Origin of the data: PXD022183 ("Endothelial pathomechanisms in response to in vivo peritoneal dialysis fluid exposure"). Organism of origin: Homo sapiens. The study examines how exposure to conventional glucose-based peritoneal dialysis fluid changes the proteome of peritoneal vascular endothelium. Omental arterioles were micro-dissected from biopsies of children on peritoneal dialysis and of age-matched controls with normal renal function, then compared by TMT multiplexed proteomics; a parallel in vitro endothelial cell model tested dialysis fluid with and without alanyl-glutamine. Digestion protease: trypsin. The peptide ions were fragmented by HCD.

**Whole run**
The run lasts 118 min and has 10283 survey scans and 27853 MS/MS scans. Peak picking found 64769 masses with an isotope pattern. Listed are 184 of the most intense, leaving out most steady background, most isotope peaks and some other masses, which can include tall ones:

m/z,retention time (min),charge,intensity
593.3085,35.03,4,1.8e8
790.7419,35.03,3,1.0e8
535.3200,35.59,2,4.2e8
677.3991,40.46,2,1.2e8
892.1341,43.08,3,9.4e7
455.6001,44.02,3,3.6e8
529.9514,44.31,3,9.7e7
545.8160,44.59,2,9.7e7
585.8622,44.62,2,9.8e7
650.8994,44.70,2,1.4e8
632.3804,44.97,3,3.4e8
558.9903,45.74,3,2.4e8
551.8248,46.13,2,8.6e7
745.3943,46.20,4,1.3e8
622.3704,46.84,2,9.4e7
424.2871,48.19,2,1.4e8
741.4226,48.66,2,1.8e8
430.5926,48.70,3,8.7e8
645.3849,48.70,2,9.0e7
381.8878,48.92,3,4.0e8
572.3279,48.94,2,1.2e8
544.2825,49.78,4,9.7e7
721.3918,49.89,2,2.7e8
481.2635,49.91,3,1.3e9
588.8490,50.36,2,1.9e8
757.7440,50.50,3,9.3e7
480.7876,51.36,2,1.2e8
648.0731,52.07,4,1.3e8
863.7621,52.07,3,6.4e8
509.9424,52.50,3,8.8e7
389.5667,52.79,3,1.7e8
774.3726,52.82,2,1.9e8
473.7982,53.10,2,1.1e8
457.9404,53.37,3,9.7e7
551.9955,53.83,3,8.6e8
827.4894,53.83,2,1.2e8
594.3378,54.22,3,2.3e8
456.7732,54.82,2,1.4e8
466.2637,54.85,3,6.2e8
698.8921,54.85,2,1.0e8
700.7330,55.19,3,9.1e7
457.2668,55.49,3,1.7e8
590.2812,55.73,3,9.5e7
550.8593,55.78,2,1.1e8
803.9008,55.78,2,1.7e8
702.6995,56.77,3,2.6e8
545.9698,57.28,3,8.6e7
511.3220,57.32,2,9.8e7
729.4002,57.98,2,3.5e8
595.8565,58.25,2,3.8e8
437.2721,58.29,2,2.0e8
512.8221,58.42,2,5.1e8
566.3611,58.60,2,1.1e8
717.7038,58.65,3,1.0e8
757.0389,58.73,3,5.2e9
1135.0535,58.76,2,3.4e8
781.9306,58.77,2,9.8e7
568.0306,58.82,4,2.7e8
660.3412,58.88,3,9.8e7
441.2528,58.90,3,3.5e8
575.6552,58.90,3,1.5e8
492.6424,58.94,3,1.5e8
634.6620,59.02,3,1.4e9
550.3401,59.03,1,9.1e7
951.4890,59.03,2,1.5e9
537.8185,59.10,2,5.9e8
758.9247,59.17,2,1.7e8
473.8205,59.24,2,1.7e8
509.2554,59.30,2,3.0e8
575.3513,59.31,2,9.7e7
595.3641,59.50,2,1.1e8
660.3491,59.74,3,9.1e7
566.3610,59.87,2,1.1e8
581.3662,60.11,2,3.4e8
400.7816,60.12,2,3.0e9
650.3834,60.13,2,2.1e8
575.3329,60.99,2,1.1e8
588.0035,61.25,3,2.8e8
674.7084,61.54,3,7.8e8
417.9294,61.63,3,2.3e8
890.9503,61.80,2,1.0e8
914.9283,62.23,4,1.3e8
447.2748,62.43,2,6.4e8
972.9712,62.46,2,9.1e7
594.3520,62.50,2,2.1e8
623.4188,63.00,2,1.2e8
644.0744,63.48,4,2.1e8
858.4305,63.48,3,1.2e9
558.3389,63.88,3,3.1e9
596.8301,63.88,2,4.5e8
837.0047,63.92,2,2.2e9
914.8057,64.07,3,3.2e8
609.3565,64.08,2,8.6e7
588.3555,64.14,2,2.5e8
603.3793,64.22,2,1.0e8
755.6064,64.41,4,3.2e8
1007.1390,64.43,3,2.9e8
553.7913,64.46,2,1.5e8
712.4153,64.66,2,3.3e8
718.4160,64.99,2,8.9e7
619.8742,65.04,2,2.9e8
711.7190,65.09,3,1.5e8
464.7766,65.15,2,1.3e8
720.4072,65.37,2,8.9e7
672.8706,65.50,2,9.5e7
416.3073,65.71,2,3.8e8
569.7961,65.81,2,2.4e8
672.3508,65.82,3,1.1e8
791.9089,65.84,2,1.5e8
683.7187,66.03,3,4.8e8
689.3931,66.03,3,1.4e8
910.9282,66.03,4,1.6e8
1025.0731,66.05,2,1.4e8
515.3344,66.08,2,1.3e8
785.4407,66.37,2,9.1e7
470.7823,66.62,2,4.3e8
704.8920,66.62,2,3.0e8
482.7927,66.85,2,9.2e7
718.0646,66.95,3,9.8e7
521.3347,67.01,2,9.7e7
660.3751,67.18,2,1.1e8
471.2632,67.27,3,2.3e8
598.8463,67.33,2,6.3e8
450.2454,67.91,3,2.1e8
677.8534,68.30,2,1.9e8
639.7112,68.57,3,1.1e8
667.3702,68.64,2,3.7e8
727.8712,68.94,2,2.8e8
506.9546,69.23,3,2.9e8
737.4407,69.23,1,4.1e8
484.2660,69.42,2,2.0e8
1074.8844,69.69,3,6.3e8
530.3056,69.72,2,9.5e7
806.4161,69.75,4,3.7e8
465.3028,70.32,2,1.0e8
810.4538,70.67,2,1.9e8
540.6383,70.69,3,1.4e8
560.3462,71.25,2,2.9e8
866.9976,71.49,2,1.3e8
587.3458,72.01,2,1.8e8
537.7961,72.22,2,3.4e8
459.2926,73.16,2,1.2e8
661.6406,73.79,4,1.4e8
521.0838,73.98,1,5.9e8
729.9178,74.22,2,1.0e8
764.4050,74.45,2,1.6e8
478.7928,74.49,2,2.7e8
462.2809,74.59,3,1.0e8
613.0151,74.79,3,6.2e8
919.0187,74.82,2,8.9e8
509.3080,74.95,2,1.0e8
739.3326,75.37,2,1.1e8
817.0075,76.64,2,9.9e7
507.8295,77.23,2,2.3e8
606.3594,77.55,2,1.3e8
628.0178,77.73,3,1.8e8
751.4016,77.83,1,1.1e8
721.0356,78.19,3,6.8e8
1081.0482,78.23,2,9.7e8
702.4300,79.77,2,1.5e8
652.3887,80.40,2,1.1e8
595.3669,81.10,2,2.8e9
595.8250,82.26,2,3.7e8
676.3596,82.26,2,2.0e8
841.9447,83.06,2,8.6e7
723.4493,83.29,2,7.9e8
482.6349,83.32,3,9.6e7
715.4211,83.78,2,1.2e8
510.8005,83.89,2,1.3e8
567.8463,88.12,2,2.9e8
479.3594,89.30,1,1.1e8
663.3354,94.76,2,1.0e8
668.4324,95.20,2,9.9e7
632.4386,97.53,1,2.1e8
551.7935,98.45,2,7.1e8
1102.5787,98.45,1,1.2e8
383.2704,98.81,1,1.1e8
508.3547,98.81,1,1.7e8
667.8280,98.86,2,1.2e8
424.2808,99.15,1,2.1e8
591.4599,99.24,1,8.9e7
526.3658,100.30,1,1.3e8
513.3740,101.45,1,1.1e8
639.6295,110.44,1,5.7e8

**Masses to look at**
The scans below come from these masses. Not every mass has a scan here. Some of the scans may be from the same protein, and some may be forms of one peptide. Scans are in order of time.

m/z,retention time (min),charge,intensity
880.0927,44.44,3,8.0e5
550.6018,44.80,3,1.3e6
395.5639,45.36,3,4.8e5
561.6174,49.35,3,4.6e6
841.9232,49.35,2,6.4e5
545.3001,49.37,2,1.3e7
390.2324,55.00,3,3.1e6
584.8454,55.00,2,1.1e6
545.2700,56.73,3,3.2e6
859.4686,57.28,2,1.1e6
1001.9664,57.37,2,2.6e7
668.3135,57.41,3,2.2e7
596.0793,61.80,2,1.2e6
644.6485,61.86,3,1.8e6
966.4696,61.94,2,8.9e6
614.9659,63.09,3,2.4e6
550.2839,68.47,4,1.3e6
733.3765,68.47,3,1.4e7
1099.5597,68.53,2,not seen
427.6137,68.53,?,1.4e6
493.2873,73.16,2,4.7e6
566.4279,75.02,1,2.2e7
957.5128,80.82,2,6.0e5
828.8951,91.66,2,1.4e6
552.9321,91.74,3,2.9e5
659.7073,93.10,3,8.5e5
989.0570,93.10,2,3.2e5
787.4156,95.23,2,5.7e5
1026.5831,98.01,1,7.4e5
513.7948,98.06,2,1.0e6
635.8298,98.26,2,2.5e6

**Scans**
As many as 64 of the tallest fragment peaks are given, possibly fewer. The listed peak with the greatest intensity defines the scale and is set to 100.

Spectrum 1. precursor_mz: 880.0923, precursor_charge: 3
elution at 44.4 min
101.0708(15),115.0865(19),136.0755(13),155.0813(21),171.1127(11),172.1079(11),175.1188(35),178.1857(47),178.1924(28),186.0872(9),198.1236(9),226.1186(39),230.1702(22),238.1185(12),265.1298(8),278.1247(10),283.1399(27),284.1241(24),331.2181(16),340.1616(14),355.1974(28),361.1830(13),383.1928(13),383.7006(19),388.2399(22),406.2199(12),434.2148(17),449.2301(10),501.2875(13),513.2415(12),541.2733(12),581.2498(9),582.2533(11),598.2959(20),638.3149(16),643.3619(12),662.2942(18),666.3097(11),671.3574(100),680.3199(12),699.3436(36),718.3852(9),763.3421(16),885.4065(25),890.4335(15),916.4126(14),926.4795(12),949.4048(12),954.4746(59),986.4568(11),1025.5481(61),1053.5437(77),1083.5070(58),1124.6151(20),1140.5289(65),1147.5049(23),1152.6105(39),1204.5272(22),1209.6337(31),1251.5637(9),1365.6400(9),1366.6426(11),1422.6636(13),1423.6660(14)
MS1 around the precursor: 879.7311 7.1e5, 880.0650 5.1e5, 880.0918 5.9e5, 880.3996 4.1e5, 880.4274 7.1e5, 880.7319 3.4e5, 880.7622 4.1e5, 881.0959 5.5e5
Proposed peptide: [TMT6plex]-TGP[Oxidation]P[Oxidation]GP[Oxidation]P[Oxidation]GVVGPQGPTGETGPM[Oxidation]GER
Reliability: 55%
Could also be: [TMT6plex]-TGP[Oxidation]P[Oxidation]GP[Oxidation]P[Oxidation]GVVGPQGPTGETGP[Oxidation]MGER, 20%; something unlisted, 25%
Same sequence; the site is what is uncertain.
Explained peaks under the best match:
101.07,Q immonium
175.12,y1
230.17,cleaved tag
283.14,internal-GPQ
284.12,internal-GP[Oxidation]P[Oxidation]
331.22,b1
340.16,internal-GPQG
361.18,y3
383.19,internal-P[Oxidation]P[Oxidation]GV
388.24,b2
501.29,b3
541.27,y5-CH4SO
598.30,y6-CH4SO
643.36,a5
662.29,y6
671.36,b5
699.34,y7-CH4SO
763.34,y7
885.41,y9-CH4SO
926.48,a8
949.40,y9
954.47,b8
986.46,y10-CH4SO
1025.55,a9
1053.54,b9
1083.51,y11-CH4SO
1124.62,a10
1140.53,y12-CH4SO
1147.50,y11
1152.61,b10
1204.53,y12
1209.63,b11
1365.64,y14-CH4SO
1366.64,y14-CH4SO 13C
1422.66,y15-CH4SO
1423.67,y15-CH4SO 13C

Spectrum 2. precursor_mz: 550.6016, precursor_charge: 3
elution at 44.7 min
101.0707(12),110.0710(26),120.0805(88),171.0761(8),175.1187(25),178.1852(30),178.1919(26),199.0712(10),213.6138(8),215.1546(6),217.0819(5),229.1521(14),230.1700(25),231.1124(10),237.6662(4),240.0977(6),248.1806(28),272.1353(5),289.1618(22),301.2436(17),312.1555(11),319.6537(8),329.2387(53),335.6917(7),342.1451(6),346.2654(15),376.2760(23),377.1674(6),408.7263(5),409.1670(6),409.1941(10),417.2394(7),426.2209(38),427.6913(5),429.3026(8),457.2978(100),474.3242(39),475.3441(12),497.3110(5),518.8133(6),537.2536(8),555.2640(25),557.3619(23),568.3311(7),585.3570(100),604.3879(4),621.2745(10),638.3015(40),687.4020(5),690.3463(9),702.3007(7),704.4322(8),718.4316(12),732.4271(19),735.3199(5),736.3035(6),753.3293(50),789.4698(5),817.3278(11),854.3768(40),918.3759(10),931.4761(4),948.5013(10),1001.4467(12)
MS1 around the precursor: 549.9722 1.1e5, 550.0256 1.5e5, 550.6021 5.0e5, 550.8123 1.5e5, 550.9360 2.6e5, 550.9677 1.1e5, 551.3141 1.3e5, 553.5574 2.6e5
Proposed peptide: [TMT6plex]-VQQFTDM[Oxidation]EHNR
Reliability: 99%
Explained peaks:
101.07,Q immonium
110.07,H immonium
120.08,F immonium
175.12,y1
199.07,internal-TD-H2O
213.61,y3++
217.08,internal-TD
230.17,cleaved tag
272.14,y2-NH3
289.16,y2
301.24,a1
329.24,b1
377.17,y6-CH4SO++
409.17,y6++
409.19,y3-NH3
426.22,y3
429.30,a2
457.30,b2
537.25,y4-H2O
555.26,y4
557.36,a3
568.33,b3-NH3
585.36,b3
638.30,y5-CH4SO
702.30,y5
704.43,a4
732.43,b4
753.33,y6-CH4SO
817.33,y6
854.38,y7-CH4SO
918.38,y7
931.48,b6-NH3
948.50,b6
1001.45,y8-CH4SO

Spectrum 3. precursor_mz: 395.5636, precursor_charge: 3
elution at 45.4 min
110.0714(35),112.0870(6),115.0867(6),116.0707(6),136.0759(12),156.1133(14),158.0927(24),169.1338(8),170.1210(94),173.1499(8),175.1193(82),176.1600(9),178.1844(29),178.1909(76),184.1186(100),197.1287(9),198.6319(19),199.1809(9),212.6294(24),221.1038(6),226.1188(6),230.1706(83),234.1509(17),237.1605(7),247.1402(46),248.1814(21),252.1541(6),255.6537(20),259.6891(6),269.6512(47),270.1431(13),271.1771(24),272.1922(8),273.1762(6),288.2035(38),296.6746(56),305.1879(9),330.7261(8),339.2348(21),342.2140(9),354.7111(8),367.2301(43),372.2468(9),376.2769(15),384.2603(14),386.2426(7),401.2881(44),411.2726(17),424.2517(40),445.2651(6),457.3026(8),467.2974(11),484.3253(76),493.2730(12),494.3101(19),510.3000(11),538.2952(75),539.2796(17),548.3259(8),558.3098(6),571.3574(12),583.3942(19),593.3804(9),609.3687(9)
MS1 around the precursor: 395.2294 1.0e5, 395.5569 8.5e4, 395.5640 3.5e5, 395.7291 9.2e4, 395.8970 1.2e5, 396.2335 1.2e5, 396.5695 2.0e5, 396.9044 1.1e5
Proposed peptide: [TMT6plex]-HGNVM[Oxidation]LLR
Reliability: 99%
Explained peaks:
110.07,H immonium
112.09,R-NH3 immonium
158.09,y1-NH3
175.12,y1
184.12,b1++
212.63,b2++
230.17,cleaved tag
269.65,b3++
271.18,y2-NH3
288.20,y2
339.23,a1
367.23,b1
384.26,y3-NH3
401.29,y3
424.25,b2
484.33,y4-CH4SO
510.30,a3
538.30,b3
548.33,y4
583.39,y5-CH4SO

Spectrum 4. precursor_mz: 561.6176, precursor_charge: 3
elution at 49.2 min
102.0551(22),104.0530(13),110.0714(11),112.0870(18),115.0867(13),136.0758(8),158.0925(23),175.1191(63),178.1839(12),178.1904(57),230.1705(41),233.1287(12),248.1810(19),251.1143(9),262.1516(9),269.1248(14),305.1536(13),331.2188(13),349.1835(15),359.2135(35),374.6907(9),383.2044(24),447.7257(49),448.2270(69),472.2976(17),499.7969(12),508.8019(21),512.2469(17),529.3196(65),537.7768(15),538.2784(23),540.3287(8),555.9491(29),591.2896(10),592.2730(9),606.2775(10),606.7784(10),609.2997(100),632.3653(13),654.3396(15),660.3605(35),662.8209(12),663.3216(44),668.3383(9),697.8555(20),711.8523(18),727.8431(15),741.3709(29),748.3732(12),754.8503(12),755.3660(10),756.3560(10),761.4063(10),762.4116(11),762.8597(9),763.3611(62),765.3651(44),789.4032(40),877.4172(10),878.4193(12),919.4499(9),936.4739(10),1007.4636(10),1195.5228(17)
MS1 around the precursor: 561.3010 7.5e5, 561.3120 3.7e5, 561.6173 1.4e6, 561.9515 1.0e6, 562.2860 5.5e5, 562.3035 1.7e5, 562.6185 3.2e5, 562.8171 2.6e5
Proposed peptide: [TMT6plex]-ELGMEERPYSSR
Reliability: 99%
Explained peaks:
102.06,E immonium
104.05,M immonium
112.09,R-NH3 immonium
136.08,Y immonium
158.09,y1-NH3
175.12,y1
230.17,cleaved tag
262.15,y2
305.15,y5++
331.22,a1
349.18,y3
359.21,b1
374.69,y6-NH3++
383.20,y6++
447.73,y7++
472.30,b2
512.25,y4
529.32,b3
537.78,b7++
591.29,y5-H2O
592.27,y5-NH3
606.28,y10++
606.78,y10++ 13C
609.30,y5
632.37,a4
660.36,b4
662.82,y11++
748.37,y6-NH3
761.41,a5
789.40,b5
877.42,y7-NH3

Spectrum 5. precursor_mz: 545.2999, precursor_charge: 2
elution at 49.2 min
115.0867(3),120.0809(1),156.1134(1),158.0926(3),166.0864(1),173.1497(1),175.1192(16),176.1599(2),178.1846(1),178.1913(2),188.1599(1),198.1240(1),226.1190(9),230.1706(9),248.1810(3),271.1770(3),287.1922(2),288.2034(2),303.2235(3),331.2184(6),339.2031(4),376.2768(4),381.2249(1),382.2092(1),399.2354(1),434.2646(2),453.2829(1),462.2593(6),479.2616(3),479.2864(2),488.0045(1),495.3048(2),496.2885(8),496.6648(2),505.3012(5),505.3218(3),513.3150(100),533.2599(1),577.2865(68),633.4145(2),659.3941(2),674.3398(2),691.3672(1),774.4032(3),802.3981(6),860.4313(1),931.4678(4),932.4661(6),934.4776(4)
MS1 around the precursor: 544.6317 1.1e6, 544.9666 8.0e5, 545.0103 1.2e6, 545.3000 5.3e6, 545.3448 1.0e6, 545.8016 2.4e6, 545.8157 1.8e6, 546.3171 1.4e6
Proposed peptide: [TMT6plex]-TMDPQLR
Reliability: 99%
Explained peaks:
158.09,y1-NH3
175.12,y1
198.12,internal-PQ-CO
226.12,internal-PQ
230.17,cleaved tag
271.18,y2-NH3
288.20,y2
303.22,a1
331.22,b1
339.20,internal-PQL
399.24,y3-NH3
434.26,a2
462.26,b2
495.30,y4-H2O
496.29,y4-NH3
513.32,y4
577.29,b3
674.34,b4
774.40,a5
802.40,b5

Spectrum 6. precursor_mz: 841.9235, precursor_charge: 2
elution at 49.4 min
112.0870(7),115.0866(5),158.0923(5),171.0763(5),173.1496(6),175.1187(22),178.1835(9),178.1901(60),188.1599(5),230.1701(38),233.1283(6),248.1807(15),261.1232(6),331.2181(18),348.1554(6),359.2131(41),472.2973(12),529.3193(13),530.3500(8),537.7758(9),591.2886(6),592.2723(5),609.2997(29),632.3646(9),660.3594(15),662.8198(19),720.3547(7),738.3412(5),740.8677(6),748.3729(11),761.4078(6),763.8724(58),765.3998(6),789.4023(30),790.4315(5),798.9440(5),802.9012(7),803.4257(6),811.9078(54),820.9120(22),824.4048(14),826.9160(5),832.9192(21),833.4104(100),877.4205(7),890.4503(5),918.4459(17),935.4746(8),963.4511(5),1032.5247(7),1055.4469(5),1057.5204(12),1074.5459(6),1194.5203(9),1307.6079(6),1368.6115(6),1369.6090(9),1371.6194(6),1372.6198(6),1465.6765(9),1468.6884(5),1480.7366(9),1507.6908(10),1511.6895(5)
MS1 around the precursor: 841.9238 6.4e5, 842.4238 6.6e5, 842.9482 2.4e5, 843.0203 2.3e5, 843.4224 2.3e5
Same neutral mass as scan 4, in a different charge state and at about the same time. The peaks in common include scan 4's b2, b3, b4, b5, b7++, y1, y5 and y11++.
Proposed peptide: [TMT6plex]-ELGMEERPYSSR
Reliability: 99%
Explained peaks:
112.09,R-NH3 immonium
158.09,y1-NH3
175.12,y1
230.17,cleaved tag
233.13,internal-PY-CO
261.12,internal-PY
331.22,a1
348.16,internal-PYS
359.21,b1
472.30,b2
529.32,b3
537.78,b7++
591.29,y5-H2O
592.27,y5-NH3
609.30,y5
632.36,a4
660.36,b4
662.82,y11++
748.37,y6-NH3
761.41,a5
765.40,y6
789.40,b5
832.92,prec-H2O++
833.41,prec-NH3++
877.42,y7-NH3
890.45,a6
918.45,b6
1057.52,b7-NH3
1074.55,b7
1194.52,y10-NH3
1307.61,y11-NH3

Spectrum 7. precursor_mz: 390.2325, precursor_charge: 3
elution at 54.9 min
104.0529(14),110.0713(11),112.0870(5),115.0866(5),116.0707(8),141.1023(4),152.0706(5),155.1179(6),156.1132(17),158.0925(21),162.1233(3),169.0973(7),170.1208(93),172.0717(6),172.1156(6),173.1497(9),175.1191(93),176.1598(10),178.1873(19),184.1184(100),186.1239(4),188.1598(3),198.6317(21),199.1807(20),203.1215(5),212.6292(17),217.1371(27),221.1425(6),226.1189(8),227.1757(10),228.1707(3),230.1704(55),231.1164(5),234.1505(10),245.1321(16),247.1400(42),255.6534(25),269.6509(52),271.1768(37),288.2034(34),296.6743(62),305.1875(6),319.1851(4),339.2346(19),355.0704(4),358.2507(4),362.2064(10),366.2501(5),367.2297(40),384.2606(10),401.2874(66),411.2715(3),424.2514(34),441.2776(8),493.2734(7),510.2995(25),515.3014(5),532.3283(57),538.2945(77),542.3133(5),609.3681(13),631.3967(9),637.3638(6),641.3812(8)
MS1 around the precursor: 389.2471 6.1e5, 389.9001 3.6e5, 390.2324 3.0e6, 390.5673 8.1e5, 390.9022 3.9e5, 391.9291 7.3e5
Against scan 3, this peptide measures about 15.99 Da lighter. Shared peaks include scan 3's b1++, b2, b2++, b3, b3++, y1, y2 and y3. Shifted by that mass: scan 3's y4 to 532.33.
Proposed peptide: [TMT6plex]-HGNVMLLR
Reliability: 99%
Explained peaks:
104.05,M immonium
110.07,H immonium
112.09,R-NH3 immonium
158.09,y1-NH3
172.07,internal-GN
175.12,y1
184.12,b1++
199.18,internal-LL-CO
203.12,internal-VM-CO
212.63,b2++
217.14,internal-ML-CO
227.18,internal-LL
230.17,cleaved tag
231.12,internal-VM
245.13,internal-ML
269.65,b3++
271.18,y2-NH3
288.20,y2
319.19,b4++
339.23,a1
367.23,b1
384.26,y3-NH3
401.29,y3
424.25,b2
510.30,a3
515.30,y4-NH3
532.33,y4
538.29,b3
609.37,a4
631.40,y5
637.36,b4

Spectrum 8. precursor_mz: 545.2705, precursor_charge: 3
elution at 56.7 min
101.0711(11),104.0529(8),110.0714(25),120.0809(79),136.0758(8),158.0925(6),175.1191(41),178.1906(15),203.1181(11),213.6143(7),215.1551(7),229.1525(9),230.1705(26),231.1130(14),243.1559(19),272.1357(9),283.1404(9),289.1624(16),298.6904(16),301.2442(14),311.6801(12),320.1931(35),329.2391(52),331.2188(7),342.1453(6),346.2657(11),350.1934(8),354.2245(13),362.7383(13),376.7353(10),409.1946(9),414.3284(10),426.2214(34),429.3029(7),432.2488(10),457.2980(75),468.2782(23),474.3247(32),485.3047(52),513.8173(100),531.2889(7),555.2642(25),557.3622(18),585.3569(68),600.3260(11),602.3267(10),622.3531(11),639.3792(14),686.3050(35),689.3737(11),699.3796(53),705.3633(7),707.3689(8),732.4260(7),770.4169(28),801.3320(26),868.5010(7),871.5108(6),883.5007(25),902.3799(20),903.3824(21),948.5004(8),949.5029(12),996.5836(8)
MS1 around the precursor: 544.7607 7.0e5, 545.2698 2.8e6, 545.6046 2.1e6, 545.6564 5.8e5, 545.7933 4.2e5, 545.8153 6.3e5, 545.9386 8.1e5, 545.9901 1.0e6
Relative to scan 2, this peptide measures about 15.99 Da lighter. Shared peaks include scan 2's b3, b4, b6, y1, y2, y3, y3++ and y4. Moved by the same mass: scan 2's y5 to 686.31, y6 to 801.33, y7 to 902.38.
Proposed peptide: [TMT6plex]-VQQFTDMEHNR
Reliability: 99%
Explained peaks:
101.07,Q immonium
104.05,M immonium
110.07,H immonium
120.08,F immonium
158.09,y1-NH3
175.12,y1
213.61,y3++
230.17,cleaved tag
272.14,y2-NH3
289.16,y2
301.24,a1
329.24,b1
409.19,y3-NH3
426.22,y3
429.30,a2
457.30,b2
555.26,y4
557.36,a3
585.36,b3
686.31,y5
732.43,b4
801.33,y6
902.38,y7
903.38,y7 13C
948.50,b6

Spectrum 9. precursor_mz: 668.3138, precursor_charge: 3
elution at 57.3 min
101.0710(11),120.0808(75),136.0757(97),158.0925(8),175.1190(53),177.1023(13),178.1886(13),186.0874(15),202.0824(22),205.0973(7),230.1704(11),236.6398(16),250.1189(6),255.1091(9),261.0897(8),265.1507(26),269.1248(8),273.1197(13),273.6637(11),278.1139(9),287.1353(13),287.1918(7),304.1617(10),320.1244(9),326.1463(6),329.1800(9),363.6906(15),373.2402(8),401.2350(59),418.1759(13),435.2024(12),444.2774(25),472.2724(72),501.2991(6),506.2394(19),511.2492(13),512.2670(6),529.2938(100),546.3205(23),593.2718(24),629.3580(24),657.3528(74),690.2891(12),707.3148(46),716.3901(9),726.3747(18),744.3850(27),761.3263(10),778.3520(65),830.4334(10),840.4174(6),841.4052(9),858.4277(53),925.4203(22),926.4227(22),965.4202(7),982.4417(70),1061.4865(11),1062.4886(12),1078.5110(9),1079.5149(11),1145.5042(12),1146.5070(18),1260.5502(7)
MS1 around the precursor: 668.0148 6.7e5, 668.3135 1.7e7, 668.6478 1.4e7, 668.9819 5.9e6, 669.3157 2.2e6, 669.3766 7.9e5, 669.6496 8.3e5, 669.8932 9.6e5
Proposed peptide: [TMT6plex]-GNAGQSNYGFANSAMER
Reliability: 99%
Explained peaks:
101.07,Q immonium
120.08,F immonium
136.08,Y immonium
158.09,y1-NH3
175.12,y1
177.10,internal-GF-CO
186.09,internal-NA
202.08,internal-SN
205.10,internal-GF
230.17,cleaved tag
250.12,internal-NY-CO
255.11,internal-GQS-H2O
261.09,internal-ME
273.12,internal-GQS
278.11,internal-NY
287.14,y2-NH3
287.19,b1
304.16,y2
373.24,a2
401.24,b2
418.18,y3-NH3
435.20,y3
444.28,a3
472.27,b3
501.30,a4
506.24,y4
512.27,b4-NH3
529.29,b4
593.27,y5
629.36,a5
657.35,b5
690.29,y6-NH3
707.31,y6
716.39,a6
726.37,b6-H2O
744.39,b6
761.33,y7-NH3
778.35,y7
830.43,a7
840.42,b7-H2O
841.41,b7-NH3
858.43,b7
925.42,y8
926.42,y8 13C
965.42,y9-NH3
982.44,y9
1061.49,b9-NH3
1062.49,b9-NH3 13C
1078.51,b9
1079.51,b9 13C
1145.50,y10

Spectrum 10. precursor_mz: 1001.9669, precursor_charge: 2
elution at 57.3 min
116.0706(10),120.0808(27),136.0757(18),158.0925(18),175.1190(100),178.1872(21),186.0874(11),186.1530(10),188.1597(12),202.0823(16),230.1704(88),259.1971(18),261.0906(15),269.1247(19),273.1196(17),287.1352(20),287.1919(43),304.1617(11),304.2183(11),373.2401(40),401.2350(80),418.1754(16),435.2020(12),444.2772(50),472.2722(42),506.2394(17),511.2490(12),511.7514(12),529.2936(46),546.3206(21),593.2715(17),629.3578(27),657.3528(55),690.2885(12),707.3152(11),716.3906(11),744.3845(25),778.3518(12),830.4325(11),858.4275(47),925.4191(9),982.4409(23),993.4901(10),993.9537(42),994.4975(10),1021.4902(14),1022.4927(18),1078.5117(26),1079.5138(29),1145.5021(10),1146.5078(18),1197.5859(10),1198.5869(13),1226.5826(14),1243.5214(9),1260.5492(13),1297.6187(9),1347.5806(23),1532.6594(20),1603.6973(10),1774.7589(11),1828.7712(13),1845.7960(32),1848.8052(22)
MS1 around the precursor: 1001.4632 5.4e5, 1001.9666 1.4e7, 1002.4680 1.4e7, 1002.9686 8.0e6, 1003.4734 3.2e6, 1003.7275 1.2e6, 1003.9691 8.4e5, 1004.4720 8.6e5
The same neutral mass as scan 9, in a different charge state and at about the same time. Shared peaks include that scan's y3, y4, y5, y6, y7, y8, y9 and y10.
Proposed peptide: [TMT6plex]-GNAGQSNYGFANSAMER
Reliability: 99%
Explained peaks:
120.08,F immonium
136.08,Y immonium
158.09,y1-NH3
175.12,y1
186.09,internal-NA
202.08,internal-SN
230.17,cleaved tag
259.20,a1
261.09,internal-ME
273.12,internal-GQS
287.14,y2-NH3
287.19,b1
304.16,y2
373.24,a2
401.24,b2
418.18,y3-NH3
435.20,y3
444.28,a3
472.27,b3
506.24,y4
529.29,b4
593.27,y5
629.36,a5
657.35,b5
690.29,y6-NH3
707.32,y6
716.39,a6
744.38,b6
778.35,y7
830.43,a7
858.43,b7
925.42,y8
982.44,y9
993.49,a8
994.50,a8 13C
1021.49,b8
1078.51,b9
1079.51,b9 13C
1145.50,y10

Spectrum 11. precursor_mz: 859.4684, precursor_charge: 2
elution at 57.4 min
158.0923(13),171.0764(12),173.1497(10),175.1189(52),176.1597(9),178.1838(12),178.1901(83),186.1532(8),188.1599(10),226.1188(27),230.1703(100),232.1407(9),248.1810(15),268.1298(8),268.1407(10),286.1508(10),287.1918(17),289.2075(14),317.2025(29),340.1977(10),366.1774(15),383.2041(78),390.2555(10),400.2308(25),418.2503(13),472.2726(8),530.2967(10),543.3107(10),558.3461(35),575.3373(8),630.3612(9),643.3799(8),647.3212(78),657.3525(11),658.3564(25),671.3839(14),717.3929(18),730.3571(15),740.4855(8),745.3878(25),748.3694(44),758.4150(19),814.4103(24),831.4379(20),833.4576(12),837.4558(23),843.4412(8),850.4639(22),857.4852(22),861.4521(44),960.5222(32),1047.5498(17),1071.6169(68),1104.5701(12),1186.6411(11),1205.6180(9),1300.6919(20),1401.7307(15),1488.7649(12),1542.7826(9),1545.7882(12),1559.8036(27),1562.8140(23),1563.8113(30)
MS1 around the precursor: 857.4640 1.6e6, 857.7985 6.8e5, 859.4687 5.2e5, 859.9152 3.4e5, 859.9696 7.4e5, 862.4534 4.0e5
Proposed peptide: [TMT6plex]-STNDTIVSGTLPQR
Reliability: 99%
Explained peaks:
158.09,y1-NH3
175.12,y1
226.12,internal-PQ
230.17,cleaved tag
286.15,y2-NH3
289.21,a1
317.20,b1
383.20,y3-NH3
390.26,a2
400.23,y3
418.25,b2
647.32,b4
671.38,y6
730.36,b5-H2O
748.37,b5
758.42,y7
833.46,a6
843.44,b6-H2O
850.46,prec-H2O++
857.49,y8
861.45,b6
960.52,b7
1047.55,b8
1071.62,y10
1104.57,b9
1186.64,y11
1205.62,b10
1300.69,y12
1401.73,y13

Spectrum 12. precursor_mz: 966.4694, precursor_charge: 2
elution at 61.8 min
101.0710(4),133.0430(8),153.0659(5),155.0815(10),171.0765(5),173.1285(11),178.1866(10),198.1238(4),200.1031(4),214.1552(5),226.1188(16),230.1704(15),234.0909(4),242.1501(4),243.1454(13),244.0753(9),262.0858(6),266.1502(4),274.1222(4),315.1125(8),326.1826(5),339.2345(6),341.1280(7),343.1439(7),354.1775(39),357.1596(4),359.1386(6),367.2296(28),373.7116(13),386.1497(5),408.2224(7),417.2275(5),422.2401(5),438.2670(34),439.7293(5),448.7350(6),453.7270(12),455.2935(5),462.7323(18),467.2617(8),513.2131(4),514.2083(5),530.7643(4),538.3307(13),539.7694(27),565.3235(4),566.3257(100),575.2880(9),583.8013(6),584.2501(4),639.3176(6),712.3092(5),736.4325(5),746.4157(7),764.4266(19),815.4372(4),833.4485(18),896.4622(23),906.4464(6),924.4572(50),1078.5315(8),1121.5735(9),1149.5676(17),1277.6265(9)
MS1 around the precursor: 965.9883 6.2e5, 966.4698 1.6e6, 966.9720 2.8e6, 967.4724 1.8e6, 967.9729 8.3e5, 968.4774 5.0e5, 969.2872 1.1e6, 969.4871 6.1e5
Proposed peptide: [TMT6plex]-HAQPTC[Carbamidomethyl]PGAQLC[Carbamidomethyl]TVY
Reliability: 99%
Explained peaks:
101.07,Q immonium
133.04,C(cam) immonium
155.08,internal-PG
198.12,internal-QP-CO
200.10,internal-AQ
214.16,internal-QL-CO
226.12,internal-QP
230.17,cleaved tag
234.09,internal-TC[Carbamidomethyl]-CO
242.15,internal-QL
244.08,internal-TC[Carbamidomethyl]-H2O
262.09,internal-TC[Carbamidomethyl]
274.12,internal-LC[Carbamidomethyl]
315.11,internal-C[Carbamidomethyl]PG
339.23,a1
341.13,internal-PTC[Carbamidomethyl]-H2O
354.18,internal-PGAQ
359.14,internal-PTC[Carbamidomethyl]
367.23,b1
386.15,internal-C[Carbamidomethyl]PGA
438.27,b2
467.26,internal-PGAQL
513.21,internal-PTC[Carbamidomethyl]PG
530.76,b8-H2O++
538.33,a3
539.77,b8++
566.33,b3
575.29,b9++
584.25,internal-PTC[Carbamidomethyl]PGA
639.32,b10++
736.43,a5
746.42,b5-H2O
764.43,b5
896.46,a6
906.45,b6-H2O
924.46,b6
1078.53,b8
1121.57,a9
1149.57,b9
1277.63,b10

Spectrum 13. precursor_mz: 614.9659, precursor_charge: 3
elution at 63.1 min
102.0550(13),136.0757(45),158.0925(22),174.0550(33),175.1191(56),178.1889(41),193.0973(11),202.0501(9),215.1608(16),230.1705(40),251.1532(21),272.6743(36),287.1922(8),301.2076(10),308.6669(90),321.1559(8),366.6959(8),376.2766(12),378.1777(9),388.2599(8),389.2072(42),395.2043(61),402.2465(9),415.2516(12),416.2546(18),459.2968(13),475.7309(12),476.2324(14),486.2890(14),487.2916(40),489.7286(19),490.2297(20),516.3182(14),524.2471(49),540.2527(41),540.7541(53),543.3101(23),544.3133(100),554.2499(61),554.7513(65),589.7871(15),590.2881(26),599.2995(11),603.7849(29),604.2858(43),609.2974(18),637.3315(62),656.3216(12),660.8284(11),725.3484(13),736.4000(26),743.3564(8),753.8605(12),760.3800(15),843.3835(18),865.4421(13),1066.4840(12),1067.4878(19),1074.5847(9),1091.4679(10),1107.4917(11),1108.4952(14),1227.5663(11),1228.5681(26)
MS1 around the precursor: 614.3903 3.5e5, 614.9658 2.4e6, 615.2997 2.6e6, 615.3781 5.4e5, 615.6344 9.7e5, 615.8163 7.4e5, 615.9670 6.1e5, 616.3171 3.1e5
Proposed peptide: [TMT6plex]-RDDGSW[Dioxidation]EVIEGYR
Reliability: 90%
Explained peaks:
102.06,E immonium
136.08,Y immonium
158.09,y1-NH3
175.12,y1
230.17,cleaved tag
251.15,b2++
308.67,b3++
321.16,y2-NH3
378.18,y3-NH3
395.20,y3
489.73,b6++
490.23,b6++ 13C
524.25,y4
554.25,b7++
554.75,b7++ 13C
599.30,b3-NH3
603.78,b8++
604.29,b8++ 13C
609.30,prec-NH3+++
637.33,y5
656.32,b4-NH3
736.40,y6
743.36,b5-NH3
760.38,b5
865.44,y7
1066.48,y8-NH3
1107.49,b7
1108.50,b7 13C
1227.57,y10

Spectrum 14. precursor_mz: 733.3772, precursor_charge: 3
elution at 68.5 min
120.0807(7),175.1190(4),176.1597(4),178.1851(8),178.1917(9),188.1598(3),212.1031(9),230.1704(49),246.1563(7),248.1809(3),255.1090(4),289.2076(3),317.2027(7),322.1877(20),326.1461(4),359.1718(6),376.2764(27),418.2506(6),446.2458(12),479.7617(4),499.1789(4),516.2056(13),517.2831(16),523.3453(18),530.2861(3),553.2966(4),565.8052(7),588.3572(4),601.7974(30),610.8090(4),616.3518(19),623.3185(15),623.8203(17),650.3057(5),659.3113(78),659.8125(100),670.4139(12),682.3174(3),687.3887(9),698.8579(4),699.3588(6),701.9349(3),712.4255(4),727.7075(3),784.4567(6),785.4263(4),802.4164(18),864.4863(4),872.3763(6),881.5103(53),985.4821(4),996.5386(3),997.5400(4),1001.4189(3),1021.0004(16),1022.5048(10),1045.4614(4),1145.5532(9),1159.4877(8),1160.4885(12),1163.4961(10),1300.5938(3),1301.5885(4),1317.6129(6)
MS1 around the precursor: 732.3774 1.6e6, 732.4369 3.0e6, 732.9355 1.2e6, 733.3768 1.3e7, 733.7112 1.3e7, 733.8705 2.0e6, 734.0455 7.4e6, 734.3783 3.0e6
Proposed peptide: [TMT6plex]-SEAVADREDDPNFFK[TMT6plex]
Reliability: 99%
Explained peaks:
120.08,F immonium
212.10,internal-PN
230.17,cleaved tag
289.21,a1
317.20,b1
359.17,internal-PNF
376.28,y1
418.25,a2
446.25,b2
479.76,b7++
516.21,internal-DRED
517.28,b3
523.35,y2
588.36,a4
601.80,b9++
616.35,b4
650.31,b10-H2O++
659.31,b10++
659.81,b10++ 13C
670.41,y3
687.39,b5
698.86,y9++
699.36,y9++ 13C
727.71,prec-NH3+++
784.46,y4
802.42,b6
864.49,y5-NH3
881.51,y5
996.54,y6
1300.59,b10-NH3
1301.59,b10-NH3 13C
1317.61,b10

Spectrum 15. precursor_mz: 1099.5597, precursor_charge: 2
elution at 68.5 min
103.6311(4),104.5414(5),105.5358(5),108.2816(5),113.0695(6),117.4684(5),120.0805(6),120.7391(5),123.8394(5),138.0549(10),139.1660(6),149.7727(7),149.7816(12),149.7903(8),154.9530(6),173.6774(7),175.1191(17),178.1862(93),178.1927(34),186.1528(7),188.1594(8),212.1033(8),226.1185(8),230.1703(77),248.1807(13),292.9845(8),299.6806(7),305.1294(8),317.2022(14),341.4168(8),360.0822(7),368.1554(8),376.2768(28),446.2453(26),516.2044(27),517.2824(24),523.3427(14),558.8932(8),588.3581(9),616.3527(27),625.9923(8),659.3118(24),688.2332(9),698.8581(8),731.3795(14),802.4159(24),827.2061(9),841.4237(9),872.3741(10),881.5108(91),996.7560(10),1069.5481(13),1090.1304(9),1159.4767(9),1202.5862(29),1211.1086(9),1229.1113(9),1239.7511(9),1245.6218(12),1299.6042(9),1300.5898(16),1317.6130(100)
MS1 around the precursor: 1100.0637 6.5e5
Same neutral mass as scan 14, in a different charge state and at about the same time. The peaks in common include that scan's b4, b6, b10, b10++, y1, y2, y5 and y9++.
Proposed peptide: [TMT6plex]-SEAVADREDDPNFFK[TMT6plex]
Reliability: 99%
Explained peaks:
120.08,F immonium
212.10,internal-PN
230.17,cleaved tag
317.20,b1
376.28,y1
446.25,b2
516.20,internal-DRED
517.28,b3
523.34,y2
588.36,a4
616.35,b4
659.31,b10++
698.86,y9++
802.42,b6
841.42,y12++
881.51,y5
1069.55,b8-H2O
1202.59,b9
1299.60,b10-H2O
1300.59,b10-NH3
1317.61,b10

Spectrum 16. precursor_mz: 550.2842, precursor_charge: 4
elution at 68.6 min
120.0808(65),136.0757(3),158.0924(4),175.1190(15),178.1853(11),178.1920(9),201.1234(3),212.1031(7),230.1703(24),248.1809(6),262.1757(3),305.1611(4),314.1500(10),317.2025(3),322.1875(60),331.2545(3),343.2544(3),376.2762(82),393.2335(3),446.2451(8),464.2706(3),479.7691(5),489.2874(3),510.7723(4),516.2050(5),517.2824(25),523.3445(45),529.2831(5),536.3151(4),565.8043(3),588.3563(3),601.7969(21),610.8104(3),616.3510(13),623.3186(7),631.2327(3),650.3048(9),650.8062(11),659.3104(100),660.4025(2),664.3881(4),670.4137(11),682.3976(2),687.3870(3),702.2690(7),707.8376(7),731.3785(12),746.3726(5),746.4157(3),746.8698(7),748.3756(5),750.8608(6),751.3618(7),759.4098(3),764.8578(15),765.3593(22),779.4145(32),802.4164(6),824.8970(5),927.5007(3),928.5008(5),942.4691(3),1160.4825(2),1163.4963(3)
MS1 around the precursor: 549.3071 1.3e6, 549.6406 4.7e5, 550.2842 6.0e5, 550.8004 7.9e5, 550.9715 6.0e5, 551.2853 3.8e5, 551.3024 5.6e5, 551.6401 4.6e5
The same neutral mass as scan 14, in a different charge state and at about the same time. Recurring here: that scan's b4, b5, b6, b9++, b10++, y1, y2 and y3.
Proposed peptide: [TMT6plex]-SEAVADREDDPNFFK[TMT6plex]
Reliability: 99%
Explained peaks:
120.08,F immonium
212.10,internal-PN
230.17,cleaved tag
262.18,y2++
317.20,b1
376.28,y1
446.25,b2
489.29,a3
516.21,internal-DRED
517.28,b3
523.34,y2
588.36,a4
601.80,b9++
616.35,b4
650.30,b10-H2O++
650.81,b10-H2O++ 13C
659.31,b10++
670.41,y3
687.39,b5
707.84,b11++
764.86,b12++
765.36,b12++ 13C
802.42,b6

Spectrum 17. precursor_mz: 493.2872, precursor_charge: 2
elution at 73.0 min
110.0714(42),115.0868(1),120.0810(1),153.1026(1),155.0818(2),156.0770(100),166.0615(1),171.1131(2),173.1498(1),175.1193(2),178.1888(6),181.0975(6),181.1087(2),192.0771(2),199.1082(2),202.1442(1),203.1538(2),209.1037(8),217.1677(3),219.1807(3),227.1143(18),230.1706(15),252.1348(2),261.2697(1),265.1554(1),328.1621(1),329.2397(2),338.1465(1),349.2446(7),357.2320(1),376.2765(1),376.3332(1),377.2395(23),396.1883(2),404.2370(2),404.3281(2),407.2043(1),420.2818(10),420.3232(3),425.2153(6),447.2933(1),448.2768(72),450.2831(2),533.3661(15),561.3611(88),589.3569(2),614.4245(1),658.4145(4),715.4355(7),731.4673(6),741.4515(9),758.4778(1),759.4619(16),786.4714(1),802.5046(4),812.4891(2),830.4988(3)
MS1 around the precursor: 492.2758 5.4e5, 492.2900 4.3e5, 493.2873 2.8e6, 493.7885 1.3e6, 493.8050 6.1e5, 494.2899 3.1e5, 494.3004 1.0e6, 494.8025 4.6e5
Proposed peptide: [TMT6plex]-FALPTAH
Reliability: 99%
Explained peaks:
110.07,H immonium
120.08,F immonium
156.08,y1
171.11,internal-PT-CO
181.10,internal-PT-H2O
199.11,internal-PT
209.10,y2-H2O
227.11,y2
230.17,cleaved tag
328.16,y3
349.24,a1
377.24,b1
407.20,y4-H2O
420.28,a2
425.22,y4
448.28,b2
533.37,a3
561.36,b3
658.41,b4
731.47,a5
741.45,b5-H2O
759.46,b5
802.50,a6
812.49,b6-H2O
830.50,b6

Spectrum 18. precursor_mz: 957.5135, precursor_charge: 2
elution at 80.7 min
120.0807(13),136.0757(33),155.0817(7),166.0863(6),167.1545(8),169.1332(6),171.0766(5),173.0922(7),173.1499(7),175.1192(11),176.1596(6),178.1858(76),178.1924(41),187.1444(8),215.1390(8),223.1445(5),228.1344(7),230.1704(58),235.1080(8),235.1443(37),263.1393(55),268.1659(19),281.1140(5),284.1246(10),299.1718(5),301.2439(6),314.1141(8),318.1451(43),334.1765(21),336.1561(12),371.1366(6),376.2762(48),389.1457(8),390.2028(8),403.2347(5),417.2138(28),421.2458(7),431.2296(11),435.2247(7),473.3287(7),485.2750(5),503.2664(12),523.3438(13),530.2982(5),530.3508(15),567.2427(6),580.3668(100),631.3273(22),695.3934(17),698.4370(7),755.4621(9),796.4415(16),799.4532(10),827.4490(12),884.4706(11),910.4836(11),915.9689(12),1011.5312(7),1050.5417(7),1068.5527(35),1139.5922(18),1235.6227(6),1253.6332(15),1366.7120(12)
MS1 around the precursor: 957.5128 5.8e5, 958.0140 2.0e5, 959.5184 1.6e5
Proposed peptide: VYATILNAGTNTDGFK[TMT6plex]
Reliability: 99%
Explained peaks:
120.08,F immonium
136.08,Y immonium
155.08,internal-AT-H2O
173.09,internal-AT
187.14,internal-TI-CO
215.14,internal-TI
228.13,internal-LN
230.17,cleaved tag
235.11,internal-YA
235.14,a2
263.14,b2
299.17,internal-LNA
318.15,internal-YAT-H2O
334.18,b3
336.16,internal-YAT
376.28,y1
417.21,b4-H2O
435.22,b4
523.34,y2
530.30,b5-H2O
580.37,y3
695.39,y4
796.44,y5
910.48,y6
1011.53,y7
1050.54,y8-H2O
1068.55,y8
1139.59,y9
1235.62,y10-H2O
1253.63,y10
1366.71,y11

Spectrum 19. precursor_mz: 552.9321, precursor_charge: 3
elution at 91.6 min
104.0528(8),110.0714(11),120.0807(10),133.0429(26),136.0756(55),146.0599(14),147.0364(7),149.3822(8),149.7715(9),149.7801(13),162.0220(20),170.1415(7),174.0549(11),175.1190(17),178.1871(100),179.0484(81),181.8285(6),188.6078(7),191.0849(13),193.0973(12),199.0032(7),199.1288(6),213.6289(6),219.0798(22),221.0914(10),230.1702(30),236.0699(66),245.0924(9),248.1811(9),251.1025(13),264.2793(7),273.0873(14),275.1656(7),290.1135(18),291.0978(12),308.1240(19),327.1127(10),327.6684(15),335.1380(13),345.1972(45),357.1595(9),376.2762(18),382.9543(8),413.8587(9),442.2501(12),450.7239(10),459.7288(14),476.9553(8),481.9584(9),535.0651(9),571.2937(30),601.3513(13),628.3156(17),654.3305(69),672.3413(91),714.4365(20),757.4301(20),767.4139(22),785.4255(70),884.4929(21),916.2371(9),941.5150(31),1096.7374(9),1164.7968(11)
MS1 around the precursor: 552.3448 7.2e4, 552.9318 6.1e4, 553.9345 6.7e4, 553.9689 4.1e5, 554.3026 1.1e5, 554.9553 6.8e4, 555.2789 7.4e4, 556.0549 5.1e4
Proposed peptide: [TMT6plex]-DPETLVGYSMVGC[Carbamidomethyl]
Reliability: 99%
Explained peaks:
104.05,M immonium
133.04,C(cam) immonium
136.08,Y immonium
179.05,y1
191.08,internal-SM-CO
193.10,internal-GY-CO
219.08,internal-SM
221.09,internal-GY
230.17,cleaved tag
236.07,y2
251.10,internal-YS
290.11,internal-GYS-H2O
308.12,internal-GYS
335.14,y3
345.20,b1
442.25,b2
571.29,b3
654.33,b4-H2O
672.34,b4
757.43,a5
767.41,b5-H2O
785.43,b5
884.49,b6
941.52,b7

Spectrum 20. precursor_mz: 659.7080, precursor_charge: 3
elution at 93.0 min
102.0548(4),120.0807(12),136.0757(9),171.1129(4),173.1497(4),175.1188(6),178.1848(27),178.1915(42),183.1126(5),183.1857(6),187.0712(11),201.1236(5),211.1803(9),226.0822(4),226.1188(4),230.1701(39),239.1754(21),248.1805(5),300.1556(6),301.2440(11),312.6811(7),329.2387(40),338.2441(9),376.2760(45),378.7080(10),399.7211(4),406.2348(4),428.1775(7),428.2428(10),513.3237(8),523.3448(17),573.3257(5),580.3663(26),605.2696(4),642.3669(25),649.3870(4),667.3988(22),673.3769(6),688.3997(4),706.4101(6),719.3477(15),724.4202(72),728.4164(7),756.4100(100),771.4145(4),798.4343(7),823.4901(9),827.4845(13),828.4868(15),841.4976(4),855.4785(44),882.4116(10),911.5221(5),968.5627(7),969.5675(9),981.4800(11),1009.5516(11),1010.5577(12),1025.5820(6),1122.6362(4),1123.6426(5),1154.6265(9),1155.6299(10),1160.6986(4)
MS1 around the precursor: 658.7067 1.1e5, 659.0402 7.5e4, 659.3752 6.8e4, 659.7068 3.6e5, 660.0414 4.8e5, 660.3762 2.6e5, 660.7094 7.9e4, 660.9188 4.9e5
Proposed peptide: [TMT6plex]-VPSENVLGEVGSGFK[TMT6plex]
Reliability: 99%
Explained peaks:
102.05,E immonium
120.08,F immonium
171.11,internal-LG
187.07,internal-GE
230.17,cleaved tag
300.16,internal-LGE
301.24,a1
329.24,b1
376.28,y1
428.18,internal-PSEN
513.32,b3
523.34,y2
580.37,y3
642.37,b4
649.39,y4-H2O
667.40,y4
706.41,y5-H2O
724.42,y5
728.42,a5
756.41,b5
823.49,y6
827.48,a6
855.48,b6
968.56,b7
1009.55,y8
1010.56,y8 13C
1025.58,b8
1122.64,y9
1123.64,y9 13C
1154.63,b9
1155.63,b9 13C

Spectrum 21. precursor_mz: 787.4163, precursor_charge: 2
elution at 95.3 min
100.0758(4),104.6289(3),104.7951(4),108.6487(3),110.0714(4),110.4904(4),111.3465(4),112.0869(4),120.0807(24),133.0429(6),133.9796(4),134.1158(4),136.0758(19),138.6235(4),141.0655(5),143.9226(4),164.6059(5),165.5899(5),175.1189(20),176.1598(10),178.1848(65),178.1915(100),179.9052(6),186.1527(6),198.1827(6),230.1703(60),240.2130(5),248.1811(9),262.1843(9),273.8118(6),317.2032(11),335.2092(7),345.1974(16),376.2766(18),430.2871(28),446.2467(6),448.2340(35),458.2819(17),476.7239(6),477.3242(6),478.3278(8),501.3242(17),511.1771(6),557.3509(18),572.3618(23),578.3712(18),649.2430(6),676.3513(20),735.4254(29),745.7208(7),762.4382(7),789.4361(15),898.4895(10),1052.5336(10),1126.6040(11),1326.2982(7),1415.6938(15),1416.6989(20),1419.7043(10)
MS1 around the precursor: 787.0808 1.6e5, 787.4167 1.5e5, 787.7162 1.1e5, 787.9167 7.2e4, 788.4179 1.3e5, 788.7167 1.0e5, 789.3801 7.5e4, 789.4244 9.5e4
Proposed peptide: [TMT6plex]-SLAAYYIDC[Carbamidomethyl]IR
Reliability: 99%
Explained peaks:
112.09,R-NH3 immonium
133.04,C(cam) immonium
136.08,Y immonium
175.12,y1
230.17,cleaved tag
317.20,b1
430.29,b2
448.23,y3
501.32,b3
572.36,b4
676.35,y5
735.43,b5
898.49,b6
1126.60,b8

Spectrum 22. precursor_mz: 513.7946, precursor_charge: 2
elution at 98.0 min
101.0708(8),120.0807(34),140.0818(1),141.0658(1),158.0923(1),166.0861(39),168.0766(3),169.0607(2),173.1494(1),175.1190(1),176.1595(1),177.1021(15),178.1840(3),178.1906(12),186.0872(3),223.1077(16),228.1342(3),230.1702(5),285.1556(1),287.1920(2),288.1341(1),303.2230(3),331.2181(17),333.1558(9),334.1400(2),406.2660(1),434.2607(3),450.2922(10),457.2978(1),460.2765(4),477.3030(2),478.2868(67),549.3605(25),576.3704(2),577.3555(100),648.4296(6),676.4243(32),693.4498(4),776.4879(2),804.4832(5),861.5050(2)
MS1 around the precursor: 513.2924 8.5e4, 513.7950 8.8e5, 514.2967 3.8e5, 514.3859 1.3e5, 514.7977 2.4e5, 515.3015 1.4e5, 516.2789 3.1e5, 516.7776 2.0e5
Proposed peptide: [TMT6plex]-TFVVQGF
Reliability: 99%
Explained peaks:
101.07,Q immonium
120.08,F immonium
158.09,internal-QG-CO
166.09,y1
186.09,internal-QG
223.11,y2
228.13,internal-VQ
230.17,cleaved tag
285.16,internal-VQG
303.22,a1
331.22,b1
333.16,y3-H2O
334.14,y3-NH3
450.29,a2
460.28,b2-H2O
478.29,b2
549.36,a3
577.36,b3
648.43,a4
676.42,b4
776.49,a5
804.48,b5
861.51,b6

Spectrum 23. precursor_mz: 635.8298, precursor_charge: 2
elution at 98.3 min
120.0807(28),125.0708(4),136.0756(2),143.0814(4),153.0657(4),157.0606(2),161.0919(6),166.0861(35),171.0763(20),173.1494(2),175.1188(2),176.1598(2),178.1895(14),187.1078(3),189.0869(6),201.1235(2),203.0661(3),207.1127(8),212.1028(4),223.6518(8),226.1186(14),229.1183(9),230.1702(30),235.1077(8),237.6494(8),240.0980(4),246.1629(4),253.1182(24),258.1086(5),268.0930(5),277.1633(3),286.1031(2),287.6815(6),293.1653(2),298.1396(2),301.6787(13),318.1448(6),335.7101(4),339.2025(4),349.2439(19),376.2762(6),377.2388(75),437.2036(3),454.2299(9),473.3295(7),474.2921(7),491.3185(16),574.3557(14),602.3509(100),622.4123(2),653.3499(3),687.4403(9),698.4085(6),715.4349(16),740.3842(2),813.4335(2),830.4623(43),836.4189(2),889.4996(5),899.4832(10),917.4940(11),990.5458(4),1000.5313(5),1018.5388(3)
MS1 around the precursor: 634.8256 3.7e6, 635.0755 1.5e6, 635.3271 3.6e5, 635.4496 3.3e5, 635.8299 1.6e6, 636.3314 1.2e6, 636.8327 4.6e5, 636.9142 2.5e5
Proposed peptide: [TMT6plex]-FPQLDSTSF
Reliability: 99%
Explained peaks:
120.08,F immonium
161.09,internal-ST-CO
166.09,y1
171.08,internal-ST-H2O
189.09,internal-ST
201.12,internal-LD-CO
203.07,internal-DS
226.12,internal-PQ
229.12,internal-LD
230.17,cleaved tag
235.11,y2-H2O
253.12,y2
339.20,internal-PQL
349.24,a1
377.24,b1
454.23,internal-PQLD
474.29,b2
574.36,a3
602.35,b3
687.44,a4
698.41,b4-NH3
715.43,b4
813.43,b5-NH3
830.46,b5
889.50,a6
899.48,b6-H2O
917.49,b6
990.55,a7
1000.53,b7-H2O
1018.54,b7

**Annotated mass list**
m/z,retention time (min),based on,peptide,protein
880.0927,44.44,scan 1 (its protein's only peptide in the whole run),[TMT6plex]-TGP[Oxidation]P[Oxidation]GP[Oxidation]P[Oxidation]GVVGPQGPTGETGPM[Oxidation]GER (uncertain),"COL5A1, if the peptide is right (rests on one peptide)"
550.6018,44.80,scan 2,[TMT6plex]-VQQFTDM[Oxidation]EHNR,FASN
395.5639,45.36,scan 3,[TMT6plex]-HGNVM[Oxidation]LLR,FASN
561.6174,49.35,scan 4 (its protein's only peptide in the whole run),[TMT6plex]-ELGMEERPYSSR,ADPRS (rests on one peptide)
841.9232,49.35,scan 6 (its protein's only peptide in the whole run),[TMT6plex]-ELGMEERPYSSR,ADPRS (rests on one peptide)
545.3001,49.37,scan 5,[TMT6plex]-TMDPQLR,FASN
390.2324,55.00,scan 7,[TMT6plex]-HGNVMLLR,FASN
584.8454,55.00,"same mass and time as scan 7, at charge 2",[TMT6plex]-HGNVMLLR,FASN
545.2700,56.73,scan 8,[TMT6plex]-VQQFTDMEHNR,FASN
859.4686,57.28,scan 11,[TMT6plex]-STNDTIVSGTLPQR,FASN
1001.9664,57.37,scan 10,[TMT6plex]-GNAGQSNYGFANSAMER,FASN
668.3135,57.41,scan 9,[TMT6plex]-GNAGQSNYGFANSAMER,FASN
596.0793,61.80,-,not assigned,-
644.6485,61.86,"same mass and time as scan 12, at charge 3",[TMT6plex]-HAQPTC[Carbamidomethyl]PGAQLC[Carbamidomethyl]TVY,FASN
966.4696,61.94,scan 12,[TMT6plex]-HAQPTC[Carbamidomethyl]PGAQLC[Carbamidomethyl]TVY,FASN
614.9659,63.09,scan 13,[TMT6plex]-RDDGSW[Dioxidation]EVIEGYR,GLUD1 (or a close relative)
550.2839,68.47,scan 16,[TMT6plex]-SEAVADREDDPNFFK[TMT6plex],GLUD1
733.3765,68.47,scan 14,[TMT6plex]-SEAVADREDDPNFFK[TMT6plex],GLUD1
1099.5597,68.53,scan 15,[TMT6plex]-SEAVADREDDPNFFK[TMT6plex],GLUD1
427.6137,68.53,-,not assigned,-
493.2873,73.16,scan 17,[TMT6plex]-FALPTAH,CYB5R1
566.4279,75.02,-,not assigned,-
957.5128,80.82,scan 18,VYATILNAGTNTDGFK[TMT6plex],FASN
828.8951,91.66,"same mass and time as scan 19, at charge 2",[TMT6plex]-DPETLVGYSMVGC[Carbamidomethyl],FASN
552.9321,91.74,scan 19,[TMT6plex]-DPETLVGYSMVGC[Carbamidomethyl],FASN
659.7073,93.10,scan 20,[TMT6plex]-VPSENVLGEVGSGFK[TMT6plex],ACADVL
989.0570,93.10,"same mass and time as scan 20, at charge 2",[TMT6plex]-VPSENVLGEVGSGFK[TMT6plex],ACADVL
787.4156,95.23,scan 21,[TMT6plex]-SLAAYYIDC[Carbamidomethyl]IR,FASN
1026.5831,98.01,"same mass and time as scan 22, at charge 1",[TMT6plex]-TFVVQGF,GLUD1 (or a close relative)
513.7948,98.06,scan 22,[TMT6plex]-TFVVQGF,GLUD1 (or a close relative)
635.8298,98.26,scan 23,[TMT6plex]-FPQLDSTSF,FASN

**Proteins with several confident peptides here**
- Scans 2, 3, 5, 7, 8, 9, 10, 11, 12, 18, 19, 21 and 23: 10 peptides of Fatty acid synthase (FASN, P49327). These scans cover residues 74-80, 123-135, 242-257, 1553-1567, 1712-1720, 2027-2043, 2074-2087, 2284-2294, 2372-2382 and 2440-2447 of its 2511 residues.
- Scans 13, 14, 15, 16 and 22: 3 peptides of Glutamate dehydrogenase 1, mitochondrial (GLUD1, P00367). These scans cover residues 54-68, 124-136 and 303-309 of its 558 residues. 2 of the peptides could also come from a close relative.